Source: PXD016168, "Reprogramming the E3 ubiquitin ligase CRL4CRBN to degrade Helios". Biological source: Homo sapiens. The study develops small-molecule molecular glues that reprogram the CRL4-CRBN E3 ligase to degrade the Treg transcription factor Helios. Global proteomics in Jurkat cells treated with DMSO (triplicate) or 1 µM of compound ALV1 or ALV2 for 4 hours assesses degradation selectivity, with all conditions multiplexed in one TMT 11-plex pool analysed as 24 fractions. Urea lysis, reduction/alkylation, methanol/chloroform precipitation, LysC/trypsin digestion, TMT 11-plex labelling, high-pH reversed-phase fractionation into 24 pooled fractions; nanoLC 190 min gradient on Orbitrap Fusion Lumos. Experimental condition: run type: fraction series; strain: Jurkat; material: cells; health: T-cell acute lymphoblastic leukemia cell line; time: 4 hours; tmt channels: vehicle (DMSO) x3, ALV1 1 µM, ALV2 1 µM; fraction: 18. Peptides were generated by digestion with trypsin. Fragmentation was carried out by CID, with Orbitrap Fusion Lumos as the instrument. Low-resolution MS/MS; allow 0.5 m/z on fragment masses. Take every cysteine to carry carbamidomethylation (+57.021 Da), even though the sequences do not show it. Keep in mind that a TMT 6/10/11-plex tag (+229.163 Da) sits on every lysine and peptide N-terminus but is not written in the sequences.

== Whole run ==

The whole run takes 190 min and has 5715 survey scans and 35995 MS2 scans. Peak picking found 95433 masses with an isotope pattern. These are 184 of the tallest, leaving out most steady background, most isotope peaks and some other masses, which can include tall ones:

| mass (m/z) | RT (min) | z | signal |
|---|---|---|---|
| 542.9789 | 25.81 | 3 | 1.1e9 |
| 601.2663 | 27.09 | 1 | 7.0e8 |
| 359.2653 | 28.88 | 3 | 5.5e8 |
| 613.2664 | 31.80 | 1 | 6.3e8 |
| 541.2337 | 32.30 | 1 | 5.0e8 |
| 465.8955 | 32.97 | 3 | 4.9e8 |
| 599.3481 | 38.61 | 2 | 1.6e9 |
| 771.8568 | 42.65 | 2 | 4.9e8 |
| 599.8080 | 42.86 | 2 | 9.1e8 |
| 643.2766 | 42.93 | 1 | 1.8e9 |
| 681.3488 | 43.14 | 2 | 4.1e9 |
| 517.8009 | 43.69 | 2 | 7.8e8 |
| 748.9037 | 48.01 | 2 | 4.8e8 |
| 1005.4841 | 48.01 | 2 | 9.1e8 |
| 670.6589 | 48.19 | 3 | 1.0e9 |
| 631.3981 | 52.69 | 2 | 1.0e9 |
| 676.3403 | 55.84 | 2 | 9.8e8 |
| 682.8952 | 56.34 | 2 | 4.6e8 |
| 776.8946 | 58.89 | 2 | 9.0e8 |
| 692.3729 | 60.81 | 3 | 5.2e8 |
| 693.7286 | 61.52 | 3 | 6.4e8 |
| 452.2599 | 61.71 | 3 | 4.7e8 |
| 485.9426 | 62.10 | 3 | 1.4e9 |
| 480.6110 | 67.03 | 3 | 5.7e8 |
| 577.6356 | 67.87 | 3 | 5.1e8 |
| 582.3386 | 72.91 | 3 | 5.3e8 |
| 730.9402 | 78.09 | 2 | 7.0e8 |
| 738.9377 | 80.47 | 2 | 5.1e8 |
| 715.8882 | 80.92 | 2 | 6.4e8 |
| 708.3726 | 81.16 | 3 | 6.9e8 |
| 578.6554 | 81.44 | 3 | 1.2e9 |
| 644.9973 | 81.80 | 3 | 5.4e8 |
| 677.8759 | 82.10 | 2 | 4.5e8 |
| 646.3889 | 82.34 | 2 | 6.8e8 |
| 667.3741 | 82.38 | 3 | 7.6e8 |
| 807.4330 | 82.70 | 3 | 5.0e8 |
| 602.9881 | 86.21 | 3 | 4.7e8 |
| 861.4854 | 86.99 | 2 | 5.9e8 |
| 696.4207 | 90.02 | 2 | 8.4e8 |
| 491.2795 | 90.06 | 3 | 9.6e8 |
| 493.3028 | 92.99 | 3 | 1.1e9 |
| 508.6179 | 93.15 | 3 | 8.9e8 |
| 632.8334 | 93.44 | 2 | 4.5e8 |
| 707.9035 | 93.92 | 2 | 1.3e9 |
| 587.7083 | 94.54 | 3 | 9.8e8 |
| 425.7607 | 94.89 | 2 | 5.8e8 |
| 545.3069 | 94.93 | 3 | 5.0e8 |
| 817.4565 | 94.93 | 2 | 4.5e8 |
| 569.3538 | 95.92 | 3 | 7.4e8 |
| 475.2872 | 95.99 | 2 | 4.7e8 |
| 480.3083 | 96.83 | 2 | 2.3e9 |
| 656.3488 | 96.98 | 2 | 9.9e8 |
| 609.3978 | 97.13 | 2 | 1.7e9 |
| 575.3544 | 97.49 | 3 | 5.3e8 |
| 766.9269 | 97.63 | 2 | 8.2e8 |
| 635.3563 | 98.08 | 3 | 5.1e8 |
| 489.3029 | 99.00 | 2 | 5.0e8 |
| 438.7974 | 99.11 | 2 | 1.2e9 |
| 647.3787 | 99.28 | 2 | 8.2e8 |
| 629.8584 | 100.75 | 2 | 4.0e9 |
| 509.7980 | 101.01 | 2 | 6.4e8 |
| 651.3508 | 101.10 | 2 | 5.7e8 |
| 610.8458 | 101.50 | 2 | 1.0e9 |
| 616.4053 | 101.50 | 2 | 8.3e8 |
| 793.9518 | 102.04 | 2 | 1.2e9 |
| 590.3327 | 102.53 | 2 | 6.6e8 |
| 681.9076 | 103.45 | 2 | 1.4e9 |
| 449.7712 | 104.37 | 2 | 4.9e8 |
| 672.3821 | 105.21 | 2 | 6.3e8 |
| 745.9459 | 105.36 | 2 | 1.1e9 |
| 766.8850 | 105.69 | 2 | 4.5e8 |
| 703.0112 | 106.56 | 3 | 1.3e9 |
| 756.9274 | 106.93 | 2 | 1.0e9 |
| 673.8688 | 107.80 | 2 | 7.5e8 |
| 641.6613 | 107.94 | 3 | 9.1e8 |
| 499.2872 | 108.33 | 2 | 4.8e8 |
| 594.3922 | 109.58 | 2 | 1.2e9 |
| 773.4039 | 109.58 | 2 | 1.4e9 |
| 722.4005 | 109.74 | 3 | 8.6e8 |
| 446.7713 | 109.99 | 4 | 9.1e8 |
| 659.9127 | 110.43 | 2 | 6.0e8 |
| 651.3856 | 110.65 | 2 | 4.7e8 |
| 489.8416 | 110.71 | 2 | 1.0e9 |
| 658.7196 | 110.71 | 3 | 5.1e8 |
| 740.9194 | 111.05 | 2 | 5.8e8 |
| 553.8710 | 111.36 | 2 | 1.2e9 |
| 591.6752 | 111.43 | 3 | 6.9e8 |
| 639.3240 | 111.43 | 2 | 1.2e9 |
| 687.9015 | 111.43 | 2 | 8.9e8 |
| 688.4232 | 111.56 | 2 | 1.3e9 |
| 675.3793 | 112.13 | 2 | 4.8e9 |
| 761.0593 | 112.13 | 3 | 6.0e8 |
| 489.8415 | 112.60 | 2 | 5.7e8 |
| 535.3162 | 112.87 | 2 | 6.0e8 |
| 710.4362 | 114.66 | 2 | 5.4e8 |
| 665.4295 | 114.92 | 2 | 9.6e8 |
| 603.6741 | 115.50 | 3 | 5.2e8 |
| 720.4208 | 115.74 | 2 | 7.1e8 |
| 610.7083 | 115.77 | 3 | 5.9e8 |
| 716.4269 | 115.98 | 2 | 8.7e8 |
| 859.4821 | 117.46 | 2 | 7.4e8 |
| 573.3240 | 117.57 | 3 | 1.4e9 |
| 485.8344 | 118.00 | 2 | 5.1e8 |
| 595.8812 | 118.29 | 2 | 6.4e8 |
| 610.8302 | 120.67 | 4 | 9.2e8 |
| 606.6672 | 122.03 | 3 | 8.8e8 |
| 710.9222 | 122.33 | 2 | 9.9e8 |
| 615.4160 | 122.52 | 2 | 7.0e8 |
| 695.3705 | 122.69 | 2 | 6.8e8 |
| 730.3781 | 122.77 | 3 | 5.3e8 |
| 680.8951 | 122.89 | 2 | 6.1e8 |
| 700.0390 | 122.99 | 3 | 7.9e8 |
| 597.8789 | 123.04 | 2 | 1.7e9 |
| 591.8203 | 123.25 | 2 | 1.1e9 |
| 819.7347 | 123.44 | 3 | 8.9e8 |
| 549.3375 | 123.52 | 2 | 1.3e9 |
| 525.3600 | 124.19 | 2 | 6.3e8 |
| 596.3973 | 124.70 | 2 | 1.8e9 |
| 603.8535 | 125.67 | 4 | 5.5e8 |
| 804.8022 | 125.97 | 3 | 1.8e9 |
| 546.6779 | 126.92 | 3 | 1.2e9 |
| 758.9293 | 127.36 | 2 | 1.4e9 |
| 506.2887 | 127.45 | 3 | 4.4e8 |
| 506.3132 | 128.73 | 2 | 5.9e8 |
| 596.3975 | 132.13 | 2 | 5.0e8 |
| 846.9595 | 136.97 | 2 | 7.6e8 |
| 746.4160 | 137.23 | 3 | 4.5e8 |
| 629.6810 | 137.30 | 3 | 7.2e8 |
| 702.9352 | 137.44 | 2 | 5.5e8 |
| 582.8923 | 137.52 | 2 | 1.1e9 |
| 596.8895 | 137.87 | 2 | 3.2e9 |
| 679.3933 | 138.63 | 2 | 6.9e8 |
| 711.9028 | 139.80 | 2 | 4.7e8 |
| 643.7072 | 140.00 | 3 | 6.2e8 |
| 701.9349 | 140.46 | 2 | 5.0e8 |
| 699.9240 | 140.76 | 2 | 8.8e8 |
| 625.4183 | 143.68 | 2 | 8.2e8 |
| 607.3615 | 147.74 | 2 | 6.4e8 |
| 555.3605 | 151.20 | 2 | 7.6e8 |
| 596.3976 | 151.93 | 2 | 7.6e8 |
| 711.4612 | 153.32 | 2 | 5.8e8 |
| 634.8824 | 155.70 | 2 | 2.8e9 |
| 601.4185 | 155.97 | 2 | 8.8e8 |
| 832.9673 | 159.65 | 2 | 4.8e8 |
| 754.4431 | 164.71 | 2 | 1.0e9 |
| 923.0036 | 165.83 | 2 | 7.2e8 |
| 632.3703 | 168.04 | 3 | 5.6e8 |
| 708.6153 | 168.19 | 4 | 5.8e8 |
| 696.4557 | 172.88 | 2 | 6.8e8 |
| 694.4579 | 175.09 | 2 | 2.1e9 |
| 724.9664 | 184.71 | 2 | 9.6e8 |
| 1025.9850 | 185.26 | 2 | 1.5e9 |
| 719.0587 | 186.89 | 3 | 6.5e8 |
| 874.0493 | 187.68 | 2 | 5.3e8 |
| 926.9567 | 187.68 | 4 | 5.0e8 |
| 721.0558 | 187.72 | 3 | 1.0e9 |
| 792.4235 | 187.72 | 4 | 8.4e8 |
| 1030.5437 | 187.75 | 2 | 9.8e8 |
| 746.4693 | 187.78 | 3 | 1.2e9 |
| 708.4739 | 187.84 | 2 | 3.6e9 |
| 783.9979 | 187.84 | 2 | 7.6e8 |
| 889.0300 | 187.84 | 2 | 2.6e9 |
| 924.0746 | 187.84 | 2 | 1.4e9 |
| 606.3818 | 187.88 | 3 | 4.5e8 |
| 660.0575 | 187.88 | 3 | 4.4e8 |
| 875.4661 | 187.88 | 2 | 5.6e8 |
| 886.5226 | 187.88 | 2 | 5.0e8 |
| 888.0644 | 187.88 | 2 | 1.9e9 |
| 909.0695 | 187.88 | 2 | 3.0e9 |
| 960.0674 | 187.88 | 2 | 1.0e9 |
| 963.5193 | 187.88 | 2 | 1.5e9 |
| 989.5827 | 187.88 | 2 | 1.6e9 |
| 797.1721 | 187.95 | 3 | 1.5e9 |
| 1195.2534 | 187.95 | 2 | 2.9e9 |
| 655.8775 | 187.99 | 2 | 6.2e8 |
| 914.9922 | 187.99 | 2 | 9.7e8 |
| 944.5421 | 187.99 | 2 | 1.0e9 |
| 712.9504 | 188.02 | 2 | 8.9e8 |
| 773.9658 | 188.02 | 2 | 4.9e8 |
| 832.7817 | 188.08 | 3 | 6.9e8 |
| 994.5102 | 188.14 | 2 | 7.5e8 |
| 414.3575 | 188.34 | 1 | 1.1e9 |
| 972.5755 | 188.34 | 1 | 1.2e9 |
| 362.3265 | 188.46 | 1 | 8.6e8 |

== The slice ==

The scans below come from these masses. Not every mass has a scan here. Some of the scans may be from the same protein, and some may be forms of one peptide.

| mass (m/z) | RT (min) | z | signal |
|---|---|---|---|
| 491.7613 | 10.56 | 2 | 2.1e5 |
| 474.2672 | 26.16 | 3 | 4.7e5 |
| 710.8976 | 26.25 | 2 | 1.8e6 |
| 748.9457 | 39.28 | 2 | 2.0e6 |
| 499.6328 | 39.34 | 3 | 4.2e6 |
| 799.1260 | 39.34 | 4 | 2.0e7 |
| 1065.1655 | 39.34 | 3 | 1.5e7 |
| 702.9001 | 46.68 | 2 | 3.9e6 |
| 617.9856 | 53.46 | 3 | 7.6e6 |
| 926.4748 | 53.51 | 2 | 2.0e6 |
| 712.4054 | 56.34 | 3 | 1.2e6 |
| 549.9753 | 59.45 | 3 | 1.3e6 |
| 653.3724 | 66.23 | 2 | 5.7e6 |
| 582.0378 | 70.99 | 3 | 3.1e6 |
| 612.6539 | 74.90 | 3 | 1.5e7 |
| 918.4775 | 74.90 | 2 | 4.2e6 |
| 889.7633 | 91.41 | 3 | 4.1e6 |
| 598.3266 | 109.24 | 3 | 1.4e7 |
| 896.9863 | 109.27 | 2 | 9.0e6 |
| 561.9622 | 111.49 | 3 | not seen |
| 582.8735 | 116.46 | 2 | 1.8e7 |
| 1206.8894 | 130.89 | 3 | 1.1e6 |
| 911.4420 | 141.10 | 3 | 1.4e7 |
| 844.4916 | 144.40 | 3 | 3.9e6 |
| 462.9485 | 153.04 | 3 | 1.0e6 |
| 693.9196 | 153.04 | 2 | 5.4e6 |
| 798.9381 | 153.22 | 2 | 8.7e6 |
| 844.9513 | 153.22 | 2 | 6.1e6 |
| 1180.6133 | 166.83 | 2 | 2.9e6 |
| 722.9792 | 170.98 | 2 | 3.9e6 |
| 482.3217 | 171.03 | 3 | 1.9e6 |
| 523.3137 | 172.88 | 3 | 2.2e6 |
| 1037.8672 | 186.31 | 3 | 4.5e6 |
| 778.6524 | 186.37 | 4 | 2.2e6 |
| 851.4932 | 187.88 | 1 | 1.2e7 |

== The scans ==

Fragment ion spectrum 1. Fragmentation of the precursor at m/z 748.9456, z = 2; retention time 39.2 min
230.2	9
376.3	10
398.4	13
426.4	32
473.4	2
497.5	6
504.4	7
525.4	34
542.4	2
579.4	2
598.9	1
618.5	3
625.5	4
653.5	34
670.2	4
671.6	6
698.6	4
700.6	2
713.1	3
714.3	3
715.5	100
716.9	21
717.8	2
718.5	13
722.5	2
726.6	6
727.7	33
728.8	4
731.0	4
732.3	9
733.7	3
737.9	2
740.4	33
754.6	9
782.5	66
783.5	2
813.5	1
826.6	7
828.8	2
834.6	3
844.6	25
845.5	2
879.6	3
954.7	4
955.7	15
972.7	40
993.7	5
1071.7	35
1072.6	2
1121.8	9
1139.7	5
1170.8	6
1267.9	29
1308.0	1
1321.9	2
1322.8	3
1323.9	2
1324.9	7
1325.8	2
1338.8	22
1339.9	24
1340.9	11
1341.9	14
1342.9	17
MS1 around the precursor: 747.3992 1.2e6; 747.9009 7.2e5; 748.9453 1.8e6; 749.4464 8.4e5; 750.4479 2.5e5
Best hit: PVVQEPNQK - 99%
Source protein: Large ribosomal subunit protein bL19m (MRPL19, P49406)
Fragment matches: 376.3 y1+; 504.4 y2+; 618.5 y3+; 715.5 y4+; 844.6 y5+; 972.7 y6+; 1071.7 y7+; 1170.8 y8+; 426.4 b2+; 525.4 b3+; 653.5 b4+; 782.5 b5+; 879.6 b6+; 993.7 b7+; 1121.8 b8+; 826.6 y5-H2O+; 954.7 y6-H2O+; 955.7 y6-NH3+; 398.4 a2+; 497.5 a3+; 625.5 a4+; 754.6 a5+; 740.4 prec-H2O++; 783.5 b5+ isotope; 845.5 y5+ isotope; 1072.6 y7+ isotope

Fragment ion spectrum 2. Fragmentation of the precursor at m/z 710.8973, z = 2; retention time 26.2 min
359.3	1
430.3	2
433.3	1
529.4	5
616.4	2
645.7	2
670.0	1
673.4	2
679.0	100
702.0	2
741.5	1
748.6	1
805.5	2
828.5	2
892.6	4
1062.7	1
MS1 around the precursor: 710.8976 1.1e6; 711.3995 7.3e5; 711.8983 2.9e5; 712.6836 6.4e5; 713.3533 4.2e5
Best hit: EAVSGPM[Oxidation]AGK - 90%
Source protein: Uncharacterized protein FLJ45252 (Q6ZSR9)
Fragment matches: 433.3 y2+; 892.6 y7+; 430.3 b2+; 529.4 b3+; 616.4 b4+; 673.4 b5+; 702.0 prec-H2O++

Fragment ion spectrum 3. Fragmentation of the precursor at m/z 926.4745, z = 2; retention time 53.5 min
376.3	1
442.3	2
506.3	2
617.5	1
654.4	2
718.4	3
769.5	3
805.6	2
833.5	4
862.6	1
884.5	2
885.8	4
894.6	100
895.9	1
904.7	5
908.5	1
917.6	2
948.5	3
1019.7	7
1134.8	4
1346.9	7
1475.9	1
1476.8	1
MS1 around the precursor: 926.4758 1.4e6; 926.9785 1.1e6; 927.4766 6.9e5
Best hit: M[Oxidation]EPDDDVSTLQK - 99%
Source protein: Mitogen-activated protein kinase kinase kinase kinase 1 (MAP4K1, Q92918)
Fragment matches: 376.3 y1+; 617.5 y3+; 805.6 y5+; 904.7 y6+; 1019.7 y7+; 1134.8 y8+; 1346.9 y10+; 1475.9 y11+; 718.4 b4+; 833.5 b5+; 948.5 b6+

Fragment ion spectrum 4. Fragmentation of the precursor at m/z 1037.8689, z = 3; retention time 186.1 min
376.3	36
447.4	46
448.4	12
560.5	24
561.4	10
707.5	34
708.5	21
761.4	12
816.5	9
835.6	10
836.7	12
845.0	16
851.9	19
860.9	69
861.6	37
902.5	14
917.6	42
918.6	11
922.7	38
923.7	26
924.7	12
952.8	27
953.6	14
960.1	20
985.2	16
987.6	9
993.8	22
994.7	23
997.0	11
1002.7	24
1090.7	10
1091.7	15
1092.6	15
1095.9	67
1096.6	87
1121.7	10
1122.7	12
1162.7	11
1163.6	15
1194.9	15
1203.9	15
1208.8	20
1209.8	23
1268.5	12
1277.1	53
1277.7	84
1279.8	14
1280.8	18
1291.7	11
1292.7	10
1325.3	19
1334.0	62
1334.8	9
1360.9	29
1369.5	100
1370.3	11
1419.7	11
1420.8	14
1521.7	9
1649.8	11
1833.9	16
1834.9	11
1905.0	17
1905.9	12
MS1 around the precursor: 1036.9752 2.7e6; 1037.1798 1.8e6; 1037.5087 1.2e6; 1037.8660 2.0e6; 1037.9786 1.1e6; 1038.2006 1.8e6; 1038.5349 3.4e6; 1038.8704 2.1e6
Best hit: DISEDQSSAEQTQALASQASQFLAK - 99%
Source protein: Microtubule organization protein AKNA (AKNA, Q7Z591)
Fragment matches: 376.3 y1+; 447.4 y2+; 560.5 y3+; 707.5 y4+; 835.6 y5+; 922.7 y6+; 993.8 y7+; 1121.7 y8+; 1208.8 y9+; 1279.8 y10+; 1091.7 b8+; 1291.7 b10+; 1419.7 b11+; 860.9 b14++; 952.8 b16++; 1095.9 b19++; 448.4 y2+ isotope; 561.4 y3+ isotope; 923.7 y6+ isotope; 1292.7 b10+ isotope

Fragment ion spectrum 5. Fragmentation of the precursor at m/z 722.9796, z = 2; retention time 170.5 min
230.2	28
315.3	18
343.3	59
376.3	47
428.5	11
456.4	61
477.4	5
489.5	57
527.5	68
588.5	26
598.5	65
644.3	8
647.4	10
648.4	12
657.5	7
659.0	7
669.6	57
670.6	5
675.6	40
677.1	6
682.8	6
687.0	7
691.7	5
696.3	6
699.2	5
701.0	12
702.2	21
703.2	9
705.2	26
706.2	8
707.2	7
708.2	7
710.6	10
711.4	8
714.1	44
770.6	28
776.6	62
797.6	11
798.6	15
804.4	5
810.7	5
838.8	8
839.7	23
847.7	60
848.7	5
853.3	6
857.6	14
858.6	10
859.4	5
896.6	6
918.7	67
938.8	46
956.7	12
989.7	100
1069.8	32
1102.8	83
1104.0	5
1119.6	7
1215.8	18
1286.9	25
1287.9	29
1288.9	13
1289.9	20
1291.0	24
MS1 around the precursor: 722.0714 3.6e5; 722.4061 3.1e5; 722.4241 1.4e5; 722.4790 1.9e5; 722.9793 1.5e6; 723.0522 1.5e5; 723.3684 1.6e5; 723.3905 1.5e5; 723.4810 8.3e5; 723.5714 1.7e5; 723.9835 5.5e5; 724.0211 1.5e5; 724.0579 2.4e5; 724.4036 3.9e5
Best hit: LIAAATSVLK - 99%
Source protein: Cyclin-C (CCNC, P24863)
Fragment matches: 376.3 y1+; 489.5 y2+; 588.5 y3+; 675.6 y4+; 776.6 y5+; 847.7 y6+; 918.7 y7+; 989.7 y8+; 1102.8 y9+; 343.3 b1+; 456.4 b2+; 527.5 b3+; 598.5 b4+; 669.6 b5+; 770.6 b6+; 857.6 b7+; 956.7 b8+; 1069.8 b9+; 657.5 y4-H2O+; 839.7 b7-H2O+; 938.8 b8-H2O+; 315.3 a1+; 428.5 a2+; 714.1 prec-H2O++; 670.6 b5+ isotope; 848.7 y6+ isotope; 858.6 b7+ isotope; 1104.0 y9+ isotope

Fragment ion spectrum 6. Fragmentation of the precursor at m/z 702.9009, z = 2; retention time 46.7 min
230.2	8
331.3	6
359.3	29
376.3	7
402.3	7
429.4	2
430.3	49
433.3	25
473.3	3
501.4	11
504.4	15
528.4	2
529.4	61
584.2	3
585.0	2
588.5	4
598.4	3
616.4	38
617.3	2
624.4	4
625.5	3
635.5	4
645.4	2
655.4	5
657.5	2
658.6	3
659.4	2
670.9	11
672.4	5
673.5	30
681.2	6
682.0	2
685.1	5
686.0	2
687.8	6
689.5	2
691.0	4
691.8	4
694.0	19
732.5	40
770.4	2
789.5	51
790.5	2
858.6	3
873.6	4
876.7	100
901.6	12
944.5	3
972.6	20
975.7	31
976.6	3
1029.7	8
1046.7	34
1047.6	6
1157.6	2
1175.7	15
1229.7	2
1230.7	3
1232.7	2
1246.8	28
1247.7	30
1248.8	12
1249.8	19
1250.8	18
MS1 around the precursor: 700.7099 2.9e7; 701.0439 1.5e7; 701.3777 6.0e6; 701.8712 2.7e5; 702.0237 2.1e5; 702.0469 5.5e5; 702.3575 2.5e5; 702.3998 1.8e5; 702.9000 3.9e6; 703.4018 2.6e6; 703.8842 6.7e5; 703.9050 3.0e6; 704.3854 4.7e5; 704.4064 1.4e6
Relative to scan 2, the neutral mass is about 15.99 Da lighter. Recurring here: that scan's b2+, b3+, b4+, b5+ and y2+. Moved by the same mass: that scan's y7+ to 876.7.
Best hit: EAVSGPMAGK - 99%
Source protein: Uncharacterized protein FLJ45252 (Q6ZSR9)
Fragment matches: 376.3 y1+; 433.3 y2+; 504.4 y3+; 635.5 y4+; 732.5 y5+; 789.5 y6+; 876.7 y7+; 975.7 y8+; 1046.7 y9+; 359.3 b1+; 430.3 b2+; 529.4 b3+; 616.4 b4+; 673.5 b5+; 770.4 b6+; 901.6 b7+; 972.6 b8+; 858.6 y7-H2O+; 598.4 b4-H2O+; 655.4 b5-H2O+; 331.3 a1+; 402.3 a2+; 501.4 a3+; 588.5 a4+; 873.6 a7+; 694.0 prec-H2O++; 617.3 b4+ isotope; 790.5 y6+ isotope; 976.6 y8+ isotope; 1047.6 y9+ isotope

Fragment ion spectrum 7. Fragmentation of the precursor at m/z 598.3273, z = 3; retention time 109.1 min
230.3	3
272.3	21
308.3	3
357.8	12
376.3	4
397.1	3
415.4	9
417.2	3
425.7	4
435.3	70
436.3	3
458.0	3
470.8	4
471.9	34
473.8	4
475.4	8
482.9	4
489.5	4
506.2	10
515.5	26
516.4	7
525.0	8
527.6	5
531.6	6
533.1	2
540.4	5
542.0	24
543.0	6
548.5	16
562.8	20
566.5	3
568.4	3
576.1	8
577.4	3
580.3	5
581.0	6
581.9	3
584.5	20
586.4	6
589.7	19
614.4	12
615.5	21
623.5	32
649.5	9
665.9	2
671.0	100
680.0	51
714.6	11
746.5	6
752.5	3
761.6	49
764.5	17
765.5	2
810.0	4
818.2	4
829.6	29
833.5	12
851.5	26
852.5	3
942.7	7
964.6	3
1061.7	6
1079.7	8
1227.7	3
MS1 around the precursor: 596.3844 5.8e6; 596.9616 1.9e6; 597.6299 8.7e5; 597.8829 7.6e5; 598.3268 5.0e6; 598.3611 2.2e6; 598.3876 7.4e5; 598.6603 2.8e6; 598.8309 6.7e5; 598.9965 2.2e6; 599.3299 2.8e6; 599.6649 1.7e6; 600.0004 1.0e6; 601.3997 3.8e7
Best hit: TGQVVDISDTIYPR - 99%
Source protein: E3 ubiquitin-protein ligase XIAP (XIAP, P98170)
Fragment matches: 272.3 y2+; 435.3 y3+; 548.5 y4+; 649.5 y5+; 764.5 y6+; 851.5 y7+; 964.6 y8+; 482.9 y8++; 1079.7 y9+; 540.4 y9++; 589.7 y10++; 615.5 b4+; 714.6 b5+; 357.8 b5++; 829.6 b6+; 415.4 b6++; 942.7 b7+; 471.9 b7++; 515.5 b8++; 623.5 b10++; 680.0 b11++; 761.6 b12++; 810.0 b13++; 746.5 y6-H2O+; 833.5 y7-H2O+; 1227.7 b10-H2O+; 614.4 b10-H2O++; 671.0 b11-H2O++; 752.5 b12-H2O++; 436.3 y3+ isotope; 765.5 y6+ isotope; 852.5 y7+ isotope

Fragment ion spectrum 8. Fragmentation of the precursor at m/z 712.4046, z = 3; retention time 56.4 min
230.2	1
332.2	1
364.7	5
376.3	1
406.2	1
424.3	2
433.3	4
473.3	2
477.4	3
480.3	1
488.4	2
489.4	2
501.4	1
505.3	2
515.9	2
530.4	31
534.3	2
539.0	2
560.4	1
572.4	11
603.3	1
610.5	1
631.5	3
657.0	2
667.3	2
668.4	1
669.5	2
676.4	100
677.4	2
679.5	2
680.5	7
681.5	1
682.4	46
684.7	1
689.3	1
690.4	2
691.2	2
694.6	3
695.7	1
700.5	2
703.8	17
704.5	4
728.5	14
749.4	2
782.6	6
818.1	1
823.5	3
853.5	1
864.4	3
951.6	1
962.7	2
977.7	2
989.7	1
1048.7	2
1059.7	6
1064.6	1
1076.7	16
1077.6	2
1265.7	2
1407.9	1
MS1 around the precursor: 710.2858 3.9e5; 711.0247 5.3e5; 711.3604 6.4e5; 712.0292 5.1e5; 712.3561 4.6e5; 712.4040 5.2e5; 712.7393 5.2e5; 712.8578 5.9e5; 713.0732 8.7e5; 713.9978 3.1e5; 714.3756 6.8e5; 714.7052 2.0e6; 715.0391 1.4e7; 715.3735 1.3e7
Best hit: AEAAPPGPGVPPHPPGTK - 99%
Source protein: Microtubule organization protein AKNA (AKNA, Q7Z591)
Fragment matches: 477.4 y2+; 631.5 y4+; 728.5 y5+; 364.7 y5++; 433.3 y6++; 1059.7 y8+; 782.6 y14++; 572.4 b4+; 823.5 b7+; 1076.7 b10+; 539.0 b10++; 1407.9 b13+; 704.5 b13++; 676.4 y12-H2O++; 1077.6 b10+ isotope

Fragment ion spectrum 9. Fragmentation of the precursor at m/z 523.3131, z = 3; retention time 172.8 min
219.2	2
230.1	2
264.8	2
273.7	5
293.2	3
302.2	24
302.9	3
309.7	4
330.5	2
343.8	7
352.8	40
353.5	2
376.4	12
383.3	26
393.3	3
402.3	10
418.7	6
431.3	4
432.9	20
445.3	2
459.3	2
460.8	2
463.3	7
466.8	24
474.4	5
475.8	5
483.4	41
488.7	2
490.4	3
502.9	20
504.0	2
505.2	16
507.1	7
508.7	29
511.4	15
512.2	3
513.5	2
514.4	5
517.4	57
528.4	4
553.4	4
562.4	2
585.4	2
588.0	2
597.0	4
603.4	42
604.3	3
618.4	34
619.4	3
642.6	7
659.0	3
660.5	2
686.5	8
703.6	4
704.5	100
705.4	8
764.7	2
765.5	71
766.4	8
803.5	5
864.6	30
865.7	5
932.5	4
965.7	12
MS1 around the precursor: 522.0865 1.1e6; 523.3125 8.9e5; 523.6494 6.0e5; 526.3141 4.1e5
Best hit: MLSFGVSALGK - 95%
Source protein: Protein AHNAK2 (AHNAK2, Q8IVF2)
Fragment matches: 376.4 y1+; 704.5 y5+; 352.8 y5++; 803.5 y6+; 402.3 y6++; 474.4 b2+; 765.5 b5+; 383.3 b5++; 864.6 b6+; 432.9 b6++; 597.0 b10++; 686.5 y5-H2O+; 502.9 b8-H2O++; 517.4 prec-H2O+++; 705.4 y5+ isotope; 766.4 b5+ isotope; 865.7 b6+ isotope

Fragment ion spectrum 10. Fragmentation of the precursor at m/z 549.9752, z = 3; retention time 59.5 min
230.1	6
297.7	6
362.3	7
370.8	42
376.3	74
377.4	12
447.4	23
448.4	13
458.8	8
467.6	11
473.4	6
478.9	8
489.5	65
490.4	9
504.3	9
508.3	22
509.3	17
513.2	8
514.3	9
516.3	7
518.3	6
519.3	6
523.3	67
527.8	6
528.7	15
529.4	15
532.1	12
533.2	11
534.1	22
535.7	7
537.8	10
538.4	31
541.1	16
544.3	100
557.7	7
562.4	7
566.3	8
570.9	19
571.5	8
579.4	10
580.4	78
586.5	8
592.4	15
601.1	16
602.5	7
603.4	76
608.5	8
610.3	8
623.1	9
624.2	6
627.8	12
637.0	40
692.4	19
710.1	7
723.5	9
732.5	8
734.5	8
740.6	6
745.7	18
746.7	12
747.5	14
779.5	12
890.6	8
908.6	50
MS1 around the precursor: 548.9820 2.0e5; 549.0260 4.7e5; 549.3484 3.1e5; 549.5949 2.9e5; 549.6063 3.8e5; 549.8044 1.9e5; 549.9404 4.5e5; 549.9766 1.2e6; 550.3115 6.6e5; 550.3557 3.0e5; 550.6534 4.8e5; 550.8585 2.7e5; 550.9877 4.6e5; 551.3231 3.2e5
Best hit: YDALSEHNLK - 99%
Source protein: Zinc fingers and homeoboxes protein 1 (ZHX1, Q9UKY1)
Fragment matches: 376.3 y1+; 489.5 y2+; 603.4 y3+; 740.6 y4+; 370.8 y4++; 478.9 y6++; 570.9 y8++; 508.3 b2+; 579.4 b3+; 692.4 b4+; 779.5 b5+; 908.6 b6+; 523.3 b7++; 580.4 b8++; 637.0 b9++; 723.5 y4-NH3+; 514.3 b7-H2O++; 544.3 prec-H2O+++; 377.4 y1+ isotope; 490.4 y2+ isotope

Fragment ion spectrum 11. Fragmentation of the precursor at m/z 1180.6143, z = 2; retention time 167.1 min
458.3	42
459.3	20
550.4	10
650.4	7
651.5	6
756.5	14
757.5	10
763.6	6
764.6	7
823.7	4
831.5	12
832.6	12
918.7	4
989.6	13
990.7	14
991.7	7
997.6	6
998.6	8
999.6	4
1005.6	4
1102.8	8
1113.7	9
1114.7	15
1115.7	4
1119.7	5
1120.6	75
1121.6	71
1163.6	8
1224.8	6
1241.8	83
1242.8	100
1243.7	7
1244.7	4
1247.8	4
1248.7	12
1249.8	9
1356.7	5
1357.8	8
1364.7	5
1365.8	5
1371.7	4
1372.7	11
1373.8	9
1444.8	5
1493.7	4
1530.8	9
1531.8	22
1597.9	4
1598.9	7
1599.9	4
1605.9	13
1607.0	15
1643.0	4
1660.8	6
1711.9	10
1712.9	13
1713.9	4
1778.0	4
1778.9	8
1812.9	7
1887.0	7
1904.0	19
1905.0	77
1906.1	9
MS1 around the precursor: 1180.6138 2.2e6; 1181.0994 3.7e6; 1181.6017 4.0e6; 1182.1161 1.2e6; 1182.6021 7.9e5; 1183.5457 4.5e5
Best hit: GPSIGDIEDEEPELPPAIPR - 90%
Source protein: Mitogen-activated protein kinase kinase kinase kinase 1 (MAP4K1, Q92918)
Fragment matches: 650.4 y6+; 763.6 y7+; 989.6 y9+; 1247.8 y11+; 756.5 b6+; 998.6 b8+; 1113.7 b9+; 1242.8 b10+; 1371.7 b11+; 1597.9 b13+; 1905.0 b16+; 1224.8 b10-H2O+; 1887.0 b16-H2O+; 999.6 b8+ isotope; 1243.7 b10+ isotope; 1906.1 b16+ isotope

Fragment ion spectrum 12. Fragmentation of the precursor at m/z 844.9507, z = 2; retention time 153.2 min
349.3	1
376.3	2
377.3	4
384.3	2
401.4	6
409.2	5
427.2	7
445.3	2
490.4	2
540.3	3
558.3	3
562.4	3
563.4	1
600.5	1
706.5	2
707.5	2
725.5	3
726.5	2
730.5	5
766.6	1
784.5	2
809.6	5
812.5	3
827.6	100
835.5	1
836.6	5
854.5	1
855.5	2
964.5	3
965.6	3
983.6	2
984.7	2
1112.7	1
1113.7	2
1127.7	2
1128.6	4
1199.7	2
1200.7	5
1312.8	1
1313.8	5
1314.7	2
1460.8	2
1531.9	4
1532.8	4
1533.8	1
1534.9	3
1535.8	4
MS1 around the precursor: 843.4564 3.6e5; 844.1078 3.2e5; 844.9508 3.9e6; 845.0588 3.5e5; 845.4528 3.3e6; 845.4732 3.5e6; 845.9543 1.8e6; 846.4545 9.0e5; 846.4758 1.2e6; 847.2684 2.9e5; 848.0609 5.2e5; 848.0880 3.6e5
Best hit: FLSEEEYWK - 99%
Source protein: Cyclin-C (CCNC, P24863)
Fragment matches: 376.3 y1+; 562.4 y2+; 725.5 y3+; 1199.7 y7+; 377.3 b1+; 490.4 b2+; 706.5 b4+; 835.5 b5+; 964.5 b6+; 1127.7 b7+; 1313.8 b8+; 965.6 y5-H2O+; 349.3 a1+; 563.4 y2+ isotope; 1314.7 b8+ isotope

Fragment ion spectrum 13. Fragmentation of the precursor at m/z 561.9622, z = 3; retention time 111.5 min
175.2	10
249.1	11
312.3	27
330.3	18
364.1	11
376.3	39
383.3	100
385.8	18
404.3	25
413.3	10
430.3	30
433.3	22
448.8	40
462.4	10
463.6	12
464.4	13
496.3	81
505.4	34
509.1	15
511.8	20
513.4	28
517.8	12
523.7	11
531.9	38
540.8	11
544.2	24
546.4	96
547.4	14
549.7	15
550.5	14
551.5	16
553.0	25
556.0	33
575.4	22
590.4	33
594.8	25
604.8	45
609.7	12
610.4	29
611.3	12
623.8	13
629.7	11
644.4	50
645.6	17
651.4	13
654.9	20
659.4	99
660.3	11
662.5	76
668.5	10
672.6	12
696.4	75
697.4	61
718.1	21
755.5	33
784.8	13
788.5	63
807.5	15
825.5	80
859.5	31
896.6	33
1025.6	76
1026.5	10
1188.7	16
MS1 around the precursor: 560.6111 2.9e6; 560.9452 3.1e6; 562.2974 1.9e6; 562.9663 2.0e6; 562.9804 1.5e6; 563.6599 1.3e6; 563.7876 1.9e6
Best hit: MTLSYAEYLAHR - 99%
Source protein: Nuclear protein AMMECR1 (AMMECR1, Q9Y4X0)
Fragment matches: 175.2 y1+; 312.3 y2+; 383.3 y3+; 496.3 y4+; 659.4 y5+; 330.3 y5++; 788.5 y6+; 859.5 y7+; 430.3 y7++; 511.8 y8++; 462.4 b2+; 575.4 b3+; 825.5 b5+; 896.6 b6+; 448.8 b6++; 1025.6 b7+; 513.4 b7++; 1188.7 b8+; 594.8 b8++; 651.4 b9++; 755.5 b11++; 385.8 y6-H2O++; 644.4 b4-H2O+; 807.5 b5-H2O+; 662.5 b4+ or y11++; 645.6 b4-H2O+ isotope; 660.3 y5+ isotope; 1026.5 b7+ isotope

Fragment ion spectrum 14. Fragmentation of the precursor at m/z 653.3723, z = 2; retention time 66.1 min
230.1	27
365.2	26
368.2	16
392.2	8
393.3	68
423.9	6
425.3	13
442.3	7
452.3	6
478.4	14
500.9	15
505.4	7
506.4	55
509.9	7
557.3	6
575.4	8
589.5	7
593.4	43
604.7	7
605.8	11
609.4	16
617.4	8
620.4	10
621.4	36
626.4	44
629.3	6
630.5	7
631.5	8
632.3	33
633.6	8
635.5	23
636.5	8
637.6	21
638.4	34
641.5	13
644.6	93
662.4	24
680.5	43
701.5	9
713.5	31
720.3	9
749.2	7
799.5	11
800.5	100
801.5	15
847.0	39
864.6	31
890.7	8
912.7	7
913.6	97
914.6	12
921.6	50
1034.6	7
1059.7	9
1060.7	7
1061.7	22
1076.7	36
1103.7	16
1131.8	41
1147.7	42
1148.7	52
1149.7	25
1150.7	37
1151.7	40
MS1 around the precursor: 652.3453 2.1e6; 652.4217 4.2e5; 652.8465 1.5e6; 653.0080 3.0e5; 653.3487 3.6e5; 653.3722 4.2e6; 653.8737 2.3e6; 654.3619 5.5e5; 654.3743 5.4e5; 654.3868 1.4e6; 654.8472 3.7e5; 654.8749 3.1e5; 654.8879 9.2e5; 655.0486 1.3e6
Best hit: YLSSPSGPLR - 99%
Source protein: Microtubule organization protein AKNA (AKNA, Q7Z591)
Fragment matches: 442.3 y4+; 626.4 y6+; 713.5 y7+; 800.5 y8+; 913.6 y9+; 393.3 b1+; 506.4 b2+; 593.4 b3+; 680.5 b4+; 864.6 b6+; 921.6 b7+; 1131.8 b9+; 368.2 y3-NH3+; 425.3 y4-NH3+; 609.4 y6-NH3+; 575.4 b3-H2O+; 662.4 b4-H2O+; 365.2 a1+; 478.4 a2+; 1103.7 a9+; 644.6 prec-H2O++; 801.5 y8+ isotope; 914.6 y9+ isotope

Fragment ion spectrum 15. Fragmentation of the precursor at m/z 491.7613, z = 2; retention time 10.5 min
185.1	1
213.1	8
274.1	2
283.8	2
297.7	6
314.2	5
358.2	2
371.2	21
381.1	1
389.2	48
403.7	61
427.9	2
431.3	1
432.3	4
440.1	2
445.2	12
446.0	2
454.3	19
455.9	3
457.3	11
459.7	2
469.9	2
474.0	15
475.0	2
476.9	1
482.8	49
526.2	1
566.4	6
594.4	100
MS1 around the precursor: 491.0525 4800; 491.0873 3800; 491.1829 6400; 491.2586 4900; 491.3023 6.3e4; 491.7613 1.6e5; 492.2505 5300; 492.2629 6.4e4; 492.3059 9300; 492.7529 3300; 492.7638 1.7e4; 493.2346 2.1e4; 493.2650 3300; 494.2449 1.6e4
Best hit: QVHPDTG - 99%
Source protein: Histone H2B type 1-D (H2BC5, P58876) (or a close relative)
Fragment matches: 389.2 y4+; 358.2 b1+; 457.3 b2+; 594.4 b3+; 403.7 b5++; 454.3 b6++; 371.2 y4-H2O+; 445.2 b6-H2O++; 566.4 a3+; 482.8 prec-H2O++

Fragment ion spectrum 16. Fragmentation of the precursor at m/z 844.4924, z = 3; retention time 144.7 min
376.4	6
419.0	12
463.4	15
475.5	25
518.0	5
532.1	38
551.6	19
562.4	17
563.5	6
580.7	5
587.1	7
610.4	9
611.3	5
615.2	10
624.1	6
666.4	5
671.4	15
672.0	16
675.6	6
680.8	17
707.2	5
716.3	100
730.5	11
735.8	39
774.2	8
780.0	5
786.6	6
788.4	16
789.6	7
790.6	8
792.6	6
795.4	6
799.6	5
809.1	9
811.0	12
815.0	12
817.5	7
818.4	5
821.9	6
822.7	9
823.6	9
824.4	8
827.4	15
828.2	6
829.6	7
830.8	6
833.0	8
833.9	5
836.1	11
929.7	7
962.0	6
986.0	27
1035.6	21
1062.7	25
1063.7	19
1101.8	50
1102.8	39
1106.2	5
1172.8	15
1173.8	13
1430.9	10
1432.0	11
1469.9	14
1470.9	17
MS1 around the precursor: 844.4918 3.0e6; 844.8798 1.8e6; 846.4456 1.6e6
Best hit: VGSHPELLPSIAPSQNLVSK - 99%
Source protein: Nuclear receptor coactivator 6 (NCOA6, Q14686)
Fragment matches: 376.4 y1+; 463.4 y2+; 562.4 y3+; 675.6 y4+; 1101.8 y8+; 551.6 y8++; 1172.8 y9+; 587.1 y9++; 1469.9 y12+; 735.8 y12++; 610.4 b4+; 419.0 b6++; 475.5 b7++; 1062.7 b8+; 532.1 b8++; 624.1 b10++; 680.8 b11++; 1430.9 b12+; 986.0 b17++; 615.2 b10-H2O++; 671.4 b11-H2O++; 707.2 b12-H2O++; 716.3 y18+++ or b12++; 563.5 y3+ isotope; 611.3 b4+ isotope; 1063.7 b8+ isotope; 1102.8 y8+ isotope; 1173.8 y9+ isotope; 1432.0 b12+ isotope

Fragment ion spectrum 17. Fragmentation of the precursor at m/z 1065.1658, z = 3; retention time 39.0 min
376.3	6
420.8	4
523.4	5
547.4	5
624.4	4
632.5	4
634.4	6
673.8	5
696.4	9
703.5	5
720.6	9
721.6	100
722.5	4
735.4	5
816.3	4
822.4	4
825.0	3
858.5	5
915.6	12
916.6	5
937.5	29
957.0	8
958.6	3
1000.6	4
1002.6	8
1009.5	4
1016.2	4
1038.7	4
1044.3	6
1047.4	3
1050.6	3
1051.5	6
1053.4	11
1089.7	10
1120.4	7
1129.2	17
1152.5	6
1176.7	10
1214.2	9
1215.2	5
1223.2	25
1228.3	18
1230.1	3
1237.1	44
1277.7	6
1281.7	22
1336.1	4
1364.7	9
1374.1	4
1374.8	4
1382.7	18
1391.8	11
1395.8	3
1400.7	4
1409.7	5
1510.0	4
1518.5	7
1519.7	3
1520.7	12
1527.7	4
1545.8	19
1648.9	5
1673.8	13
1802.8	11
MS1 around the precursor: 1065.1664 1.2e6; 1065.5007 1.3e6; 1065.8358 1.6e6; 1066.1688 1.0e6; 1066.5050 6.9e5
Best hit: SETSTSDNTETYQENTSSSGHPTFK - 99%
Source protein: E3 ubiquitin-protein ligase RNF138 (RNF138, Q8WVD3)
Fragment matches: 376.3 y1+; 523.4 y2+; 624.4 y3+; 721.6 y4+; 858.5 y5+; 915.6 y6+; 1002.6 y7+; 1089.7 y8+; 1176.7 y9+; 1277.7 y10+; 1391.8 y11+; 696.4 y11++; 1520.7 y12+; 1648.9 y13+; 825.0 y13++; 957.0 y15++; 1129.2 y18++; 1230.1 y20++; 547.4 b3+; 634.4 b4+; 735.4 b5+; 822.4 b6+; 937.5 b7+; 1051.5 b8+; 1152.5 b9+; 1281.7 b10+; 1382.7 b11+; 1545.8 b12+; 1673.8 b13+; 1802.8 b14+; 1009.5 b16++; 1053.4 b17++; 1237.1 b21++; 1336.1 b23++; 1409.7 b24++; 703.5 y4-H2O+; 1364.7 b11-H2O+; 1527.7 b12-H2O+; 1000.6 b16-H2O++; 1228.3 b21-H2O++; 1400.7 b24-H2O++; 722.5 y4+ isotope; 916.6 y6+ isotope

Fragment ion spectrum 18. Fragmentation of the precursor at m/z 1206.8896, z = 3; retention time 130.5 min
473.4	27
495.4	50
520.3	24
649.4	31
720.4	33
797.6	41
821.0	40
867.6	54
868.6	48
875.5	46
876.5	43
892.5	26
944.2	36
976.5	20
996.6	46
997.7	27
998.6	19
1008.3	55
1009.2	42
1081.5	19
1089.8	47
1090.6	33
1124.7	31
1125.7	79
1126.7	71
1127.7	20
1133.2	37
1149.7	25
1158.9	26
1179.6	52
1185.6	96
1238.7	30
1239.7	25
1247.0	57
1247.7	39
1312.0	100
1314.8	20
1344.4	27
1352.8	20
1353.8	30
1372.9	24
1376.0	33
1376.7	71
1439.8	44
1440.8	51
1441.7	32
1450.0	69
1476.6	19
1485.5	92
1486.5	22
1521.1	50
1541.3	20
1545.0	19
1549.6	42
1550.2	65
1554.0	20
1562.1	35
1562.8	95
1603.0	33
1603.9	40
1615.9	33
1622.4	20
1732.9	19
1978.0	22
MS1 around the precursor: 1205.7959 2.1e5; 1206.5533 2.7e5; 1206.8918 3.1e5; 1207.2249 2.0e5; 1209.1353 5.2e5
Best hit: QHPPADSSVTM[Oxidation]EDMN[Deamidated]EYSNIEEFAEGSK picked at isotope +1 - 50%; Q[Deamidated]HPPADSSVTM[Oxidation]EDMNEYSNIEEFAEGSK picked at isotope +1 - 25%; QHPPADSSVTM[Oxidation]EDMNEYSNIEEFAEGSK picked at isotope +2 - 10%
Source protein: Heterogeneous nuclear ribonucleoprotein D-like (HNRNPDL, O14979)
Fragment matches under the best match: 520.3 y3+; 649.4 y4+; 720.4 y5+; 867.6 y6+; 996.6 y7+; 1125.7 y8+; 1238.7 y9+; 1352.8 y10+; 1439.8 y11+; 1603.0 y12+; 1978.0 y15+; 1562.1 y26++; 495.4 b2+; 875.5 b6+; 821.0 b13++; 944.2 b15++; 1089.8 b17++; 1247.0 b20++; 1312.0 b21++; 1376.0 b22++; 1450.0 b23++; 1485.5 b24++; 1549.6 b25++; 1124.7 b18-H2O++; 1476.6 b24-H2O++ or b24-NH3++; 997.7 y7+ isotope; 1126.7 y8+ isotope; 1239.7 y9+ isotope; 1603.9 y12+ isotope

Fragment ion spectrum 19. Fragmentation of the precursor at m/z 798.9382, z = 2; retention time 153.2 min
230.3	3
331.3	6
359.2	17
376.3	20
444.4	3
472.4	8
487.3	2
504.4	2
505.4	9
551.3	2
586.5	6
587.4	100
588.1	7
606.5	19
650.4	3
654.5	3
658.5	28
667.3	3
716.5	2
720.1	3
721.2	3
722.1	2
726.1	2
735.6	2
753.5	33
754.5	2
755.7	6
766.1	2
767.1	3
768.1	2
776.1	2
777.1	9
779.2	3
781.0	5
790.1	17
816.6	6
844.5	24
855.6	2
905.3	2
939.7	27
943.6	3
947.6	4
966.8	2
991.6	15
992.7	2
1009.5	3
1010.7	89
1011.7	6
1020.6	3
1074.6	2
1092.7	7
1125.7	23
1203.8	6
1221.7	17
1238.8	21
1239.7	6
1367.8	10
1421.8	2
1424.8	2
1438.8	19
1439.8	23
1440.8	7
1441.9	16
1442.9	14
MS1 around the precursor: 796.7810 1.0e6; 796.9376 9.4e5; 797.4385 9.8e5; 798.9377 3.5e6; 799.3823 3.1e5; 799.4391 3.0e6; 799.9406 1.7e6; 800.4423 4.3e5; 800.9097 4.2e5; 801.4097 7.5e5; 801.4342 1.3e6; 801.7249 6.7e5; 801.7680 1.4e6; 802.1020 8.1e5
Best hit: EIDAWFTEK - 99%
Source protein: Zinc fingers and homeoboxes protein 1 (ZHX1, Q9UKY1)
Fragment matches: 376.3 y1+; 505.4 y2+; 606.5 y3+; 753.5 y4+; 939.7 y5+; 1010.7 y6+; 1125.7 y7+; 1238.8 y8+; 359.2 b1+; 472.4 b2+; 587.4 b3+; 658.5 b4+; 844.5 b5+; 991.6 b6+; 1092.7 b7+; 1221.7 b8+; 735.6 y4-H2O+; 1074.6 b7-H2O+; 1203.8 b8-H2O+; 331.3 a1+; 444.4 a2+; 816.6 a5+; 790.1 prec-H2O++; 754.5 y4+ isotope; 1011.7 y6+ isotope; 1239.7 y8+ isotope

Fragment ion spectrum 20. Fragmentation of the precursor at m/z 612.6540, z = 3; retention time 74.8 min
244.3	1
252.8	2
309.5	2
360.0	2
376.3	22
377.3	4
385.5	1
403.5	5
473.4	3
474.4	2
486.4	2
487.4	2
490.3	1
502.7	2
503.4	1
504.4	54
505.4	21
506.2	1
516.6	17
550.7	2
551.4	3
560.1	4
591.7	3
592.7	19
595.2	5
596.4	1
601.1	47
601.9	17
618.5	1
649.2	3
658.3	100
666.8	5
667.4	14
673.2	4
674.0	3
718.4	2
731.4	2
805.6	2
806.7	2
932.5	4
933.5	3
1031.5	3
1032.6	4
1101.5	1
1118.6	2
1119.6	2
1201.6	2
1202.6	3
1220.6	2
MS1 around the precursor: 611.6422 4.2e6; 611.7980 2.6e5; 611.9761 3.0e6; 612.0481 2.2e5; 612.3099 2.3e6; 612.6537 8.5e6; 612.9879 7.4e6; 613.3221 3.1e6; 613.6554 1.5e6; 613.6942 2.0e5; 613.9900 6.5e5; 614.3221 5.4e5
Compared with scan 3, the neutral mass is about 15.99 Da lighter. Shared peaks include scan 3's y1+ and y5+. Shifted by that mass: that scan's b6+ to 932.5.
Best hit: MEPDDDVSTLQK - 99%
Source protein: Mitogen-activated protein kinase kinase kinase kinase 1 (MAP4K1, Q92918)
Fragment matches: 376.3 y1+; 504.4 y2+; 718.4 y4+; 805.6 y5+; 403.5 y5++; 932.5 b6+; 1031.5 b7+; 516.6 b7++; 1118.6 b8+; 666.8 b10++; 487.4 y2-NH3+; 1201.6 b9-H2O+; 601.1 b9-H2O++; 658.3 b10-H2O++; 377.3 y1+ isotope; 505.4 y2+ isotope

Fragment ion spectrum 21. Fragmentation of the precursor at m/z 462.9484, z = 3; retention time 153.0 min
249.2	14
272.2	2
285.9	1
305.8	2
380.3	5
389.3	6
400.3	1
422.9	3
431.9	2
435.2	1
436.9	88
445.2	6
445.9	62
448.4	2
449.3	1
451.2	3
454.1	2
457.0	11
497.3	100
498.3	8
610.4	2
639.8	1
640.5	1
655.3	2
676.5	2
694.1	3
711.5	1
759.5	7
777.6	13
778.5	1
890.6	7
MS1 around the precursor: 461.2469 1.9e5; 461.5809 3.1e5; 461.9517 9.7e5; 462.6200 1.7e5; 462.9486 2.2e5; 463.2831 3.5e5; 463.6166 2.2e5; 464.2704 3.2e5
Best hit: VLSFTIPQPR - 99%
Source protein: Microtubule organization protein AKNA (AKNA, Q7Z591)
Fragment matches: 272.2 y2+; 400.3 y3+; 497.3 y4+; 249.2 y4++; 610.4 y5+; 305.8 y5++; 711.5 y6+; 676.5 b4+; 777.6 b5+; 389.3 b5++; 890.6 b6+; 445.9 b6++; 759.5 b5-H2O+; 380.3 b5-H2O++; 436.9 b6-H2O++; 457.0 prec-H2O+++; 498.3 y4+ isotope; 778.5 b5+ isotope

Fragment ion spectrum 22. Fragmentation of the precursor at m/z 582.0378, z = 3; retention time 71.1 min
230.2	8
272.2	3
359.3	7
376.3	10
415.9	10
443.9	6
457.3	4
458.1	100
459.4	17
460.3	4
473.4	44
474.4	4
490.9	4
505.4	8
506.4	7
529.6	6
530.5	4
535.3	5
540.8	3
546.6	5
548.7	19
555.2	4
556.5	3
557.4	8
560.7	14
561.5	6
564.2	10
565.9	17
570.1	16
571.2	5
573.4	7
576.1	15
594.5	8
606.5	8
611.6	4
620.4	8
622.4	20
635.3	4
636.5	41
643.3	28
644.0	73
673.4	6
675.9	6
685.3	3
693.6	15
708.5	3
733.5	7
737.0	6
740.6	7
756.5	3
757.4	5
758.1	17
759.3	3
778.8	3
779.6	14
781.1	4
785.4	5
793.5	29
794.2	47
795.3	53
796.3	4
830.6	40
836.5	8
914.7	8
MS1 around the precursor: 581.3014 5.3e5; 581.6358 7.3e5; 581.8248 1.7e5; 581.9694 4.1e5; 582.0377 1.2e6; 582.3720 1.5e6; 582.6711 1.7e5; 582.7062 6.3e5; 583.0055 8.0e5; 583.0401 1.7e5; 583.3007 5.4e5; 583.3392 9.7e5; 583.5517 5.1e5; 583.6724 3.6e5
Best hit: EVVKPPYPK - 99%
Source protein: GDNF-inducible zinc finger protein 1 (GZF1, Q9H116)
Fragment matches: 376.3 y1+; 473.4 y2+; 636.5 y3+; 733.5 y4+; 830.6 y5+; 415.9 y5++; 594.5 y6++; 644.0 y7++; 693.6 y8++; 557.4 b3+; 914.7 b4+; 458.1 b4++; 576.1 prec-H2O+++; 474.4 y2+ isotope

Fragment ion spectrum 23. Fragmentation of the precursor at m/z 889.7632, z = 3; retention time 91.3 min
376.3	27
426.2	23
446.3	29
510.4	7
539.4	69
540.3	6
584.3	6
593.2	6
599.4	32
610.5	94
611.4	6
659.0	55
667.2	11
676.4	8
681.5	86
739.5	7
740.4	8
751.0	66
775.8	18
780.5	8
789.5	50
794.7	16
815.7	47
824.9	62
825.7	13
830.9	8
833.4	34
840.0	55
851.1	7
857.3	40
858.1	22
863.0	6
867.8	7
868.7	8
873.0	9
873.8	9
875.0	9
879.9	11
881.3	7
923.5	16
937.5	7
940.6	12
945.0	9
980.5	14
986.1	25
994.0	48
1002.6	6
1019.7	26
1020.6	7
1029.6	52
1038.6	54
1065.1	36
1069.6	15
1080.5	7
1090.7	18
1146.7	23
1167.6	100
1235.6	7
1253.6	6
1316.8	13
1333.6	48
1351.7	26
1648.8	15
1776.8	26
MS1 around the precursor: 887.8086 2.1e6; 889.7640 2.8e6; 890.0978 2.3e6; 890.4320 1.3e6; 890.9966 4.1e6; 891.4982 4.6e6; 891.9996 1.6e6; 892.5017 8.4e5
Best hit: HYS[Phospho]PEDEPSPEAQPIAAYK - 98%
Source protein: Uncharacterized protein FLJ45252 (Q6ZSR9)
Fragment matches: 376.3 y1+; 539.4 y2+; 610.5 y3+; 681.5 y4+; 794.7 y5+; 446.3 y6++; 1019.7 y7+; 510.4 y7++; 1090.7 y8+; 1316.8 y10+; 659.0 y10++; 751.0 y12++; 815.7 y13++; 873.0 y14++; 986.1 y16++; 923.5 b5+; 1038.6 b6+; 1167.6 b7+; 1351.7 b9+; 789.5 b11++; 1648.8 b12+; 824.9 b12++; 1776.8 b13+; 994.0 b15++; 1029.6 b16++; 1065.1 b17++; 1146.7 b18++; 1002.6 y7-NH3+; 599.4 b3-H3PO4+; 940.6 b6-H3PO4+; 1253.6 b9-H3PO4+; 1333.6 b9-H2O+; 740.4 b11-H3PO4++; 780.5 b11-H2O++; 775.8 b12-H3PO4++; 840.0 b13-H3PO4++; 879.9 b13-H2O++; 945.0 b15-H3PO4++; 980.5 b16-H3PO4++; 1069.6 y17++ or b7-H3PO4+; 857.3 prec-H3PO4+++; 540.3 y2+ isotope; 611.4 y3+ isotope

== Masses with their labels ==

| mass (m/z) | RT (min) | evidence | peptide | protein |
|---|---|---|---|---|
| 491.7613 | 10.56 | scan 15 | QVHPDTG | H2BC5 (or a close relative) |
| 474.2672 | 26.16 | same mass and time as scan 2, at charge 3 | EAVSGPM[Oxidation]AGK | Uncharacterized protein FLJ45252 (Q6ZSR9) |
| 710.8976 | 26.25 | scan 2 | EAVSGPM[Oxidation]AGK | Uncharacterized protein FLJ45252 (Q6ZSR9) |
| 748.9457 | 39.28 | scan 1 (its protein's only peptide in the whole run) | PVVQEPNQK | MRPL19 (rests on one peptide) |
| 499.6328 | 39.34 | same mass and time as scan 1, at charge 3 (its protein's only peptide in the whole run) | PVVQEPNQK | MRPL19 (rests on one peptide) |
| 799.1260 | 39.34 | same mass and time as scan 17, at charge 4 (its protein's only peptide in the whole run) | SETSTSDNTETYQENTSSSGHPTFK | RNF138 (rests on one peptide) |
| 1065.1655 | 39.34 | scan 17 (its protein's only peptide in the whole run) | SETSTSDNTETYQENTSSSGHPTFK | RNF138 (rests on one peptide) |
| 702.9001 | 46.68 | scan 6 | EAVSGPMAGK | Uncharacterized protein FLJ45252 (Q6ZSR9) |
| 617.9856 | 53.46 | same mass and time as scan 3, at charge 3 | M[Oxidation]EPDDDVSTLQK | MAP4K1 |
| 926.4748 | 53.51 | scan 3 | M[Oxidation]EPDDDVSTLQK | MAP4K1 |
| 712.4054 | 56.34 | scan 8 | AEAAPPGPGVPPHPPGTK | AKNA |
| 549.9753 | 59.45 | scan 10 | YDALSEHNLK | ZHX1 |
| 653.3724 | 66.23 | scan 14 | YLSSPSGPLR | AKNA |
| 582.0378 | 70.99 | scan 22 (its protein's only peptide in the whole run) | EVVKPPYPK | GZF1 (rests on one peptide) |
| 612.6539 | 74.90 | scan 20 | MEPDDDVSTLQK | MAP4K1 |
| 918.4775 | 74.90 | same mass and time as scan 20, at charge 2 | MEPDDDVSTLQK | MAP4K1 |
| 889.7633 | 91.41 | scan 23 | HYS[Phospho]PEDEPSPEAQPIAAYK | Uncharacterized protein FLJ45252 (Q6ZSR9) |
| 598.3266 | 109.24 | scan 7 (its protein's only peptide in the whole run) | TGQVVDISDTIYPR | XIAP (rests on one peptide) |
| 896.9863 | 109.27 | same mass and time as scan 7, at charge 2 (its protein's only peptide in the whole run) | TGQVVDISDTIYPR | XIAP (rests on one peptide) |
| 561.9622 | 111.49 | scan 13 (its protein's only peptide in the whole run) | MTLSYAEYLAHR | AMMECR1 (rests on one peptide) |
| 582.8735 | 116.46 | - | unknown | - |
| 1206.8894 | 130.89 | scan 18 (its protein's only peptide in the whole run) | QHPPADSSVTM[Oxidation]EDMN[Deamidated]EYSNIEEFAEGSK picked at isotope +1 (uncertain) | HNRNPDL (rests on one peptide) |
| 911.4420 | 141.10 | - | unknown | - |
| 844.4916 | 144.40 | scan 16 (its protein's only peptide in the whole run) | VGSHPELLPSIAPSQNLVSK | NCOA6 (rests on one peptide) |
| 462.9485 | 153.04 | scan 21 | VLSFTIPQPR | AKNA |
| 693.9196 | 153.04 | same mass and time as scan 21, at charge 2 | VLSFTIPQPR | AKNA |
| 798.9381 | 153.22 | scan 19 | EIDAWFTEK | ZHX1 |
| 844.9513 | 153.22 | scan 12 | FLSEEEYWK | CCNC |
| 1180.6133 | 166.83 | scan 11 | GPSIGDIEDEEPELPPAIPR | MAP4K1 |
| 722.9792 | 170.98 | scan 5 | LIAAATSVLK | CCNC |
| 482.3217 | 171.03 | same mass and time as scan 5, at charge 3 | LIAAATSVLK | CCNC |
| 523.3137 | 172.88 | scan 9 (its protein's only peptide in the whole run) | MLSFGVSALGK | AHNAK2 (rests on one peptide) |
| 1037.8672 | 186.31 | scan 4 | DISEDQSSAEQTQALASQASQFLAK | AKNA |
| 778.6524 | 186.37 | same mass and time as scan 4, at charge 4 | DISEDQSSAEQTQALASQASQFLAK | AKNA |
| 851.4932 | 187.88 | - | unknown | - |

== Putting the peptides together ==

- Scans 2, 6 and 23: 2 peptides of Uncharacterized protein FLJ45252 (Q6ZSR9). These scans cover residues 270-279 and 292-310 of its 355 residues.
- Scans 3, 11 and 20: 2 peptides of Mitogen-activated protein kinase kinase kinase kinase 1 (MAP4K1, Q92918). These scans cover residues 50-61 and 297-316 of its 833 residues.
- Scans 4, 8, 14 and 21: 4 peptides of Microtubule organization protein AKNA (AKNA, Q7Z591). These scans cover residues 497-506, 552-576, 861-878 and 994-1003 of its 1439 residues.
- Scans 5 and 12: 2 peptides of Cyclin-C (CCNC, P24863). These scans cover residues 31-39 and 108-117 of its 283 residues.
- Scans 10 and 19: 2 peptides of Zinc fingers and homeoboxes protein 1 (ZHX1, Q9UKY1). These scans cover residues 114-123 and 611-619 of its 873 residues.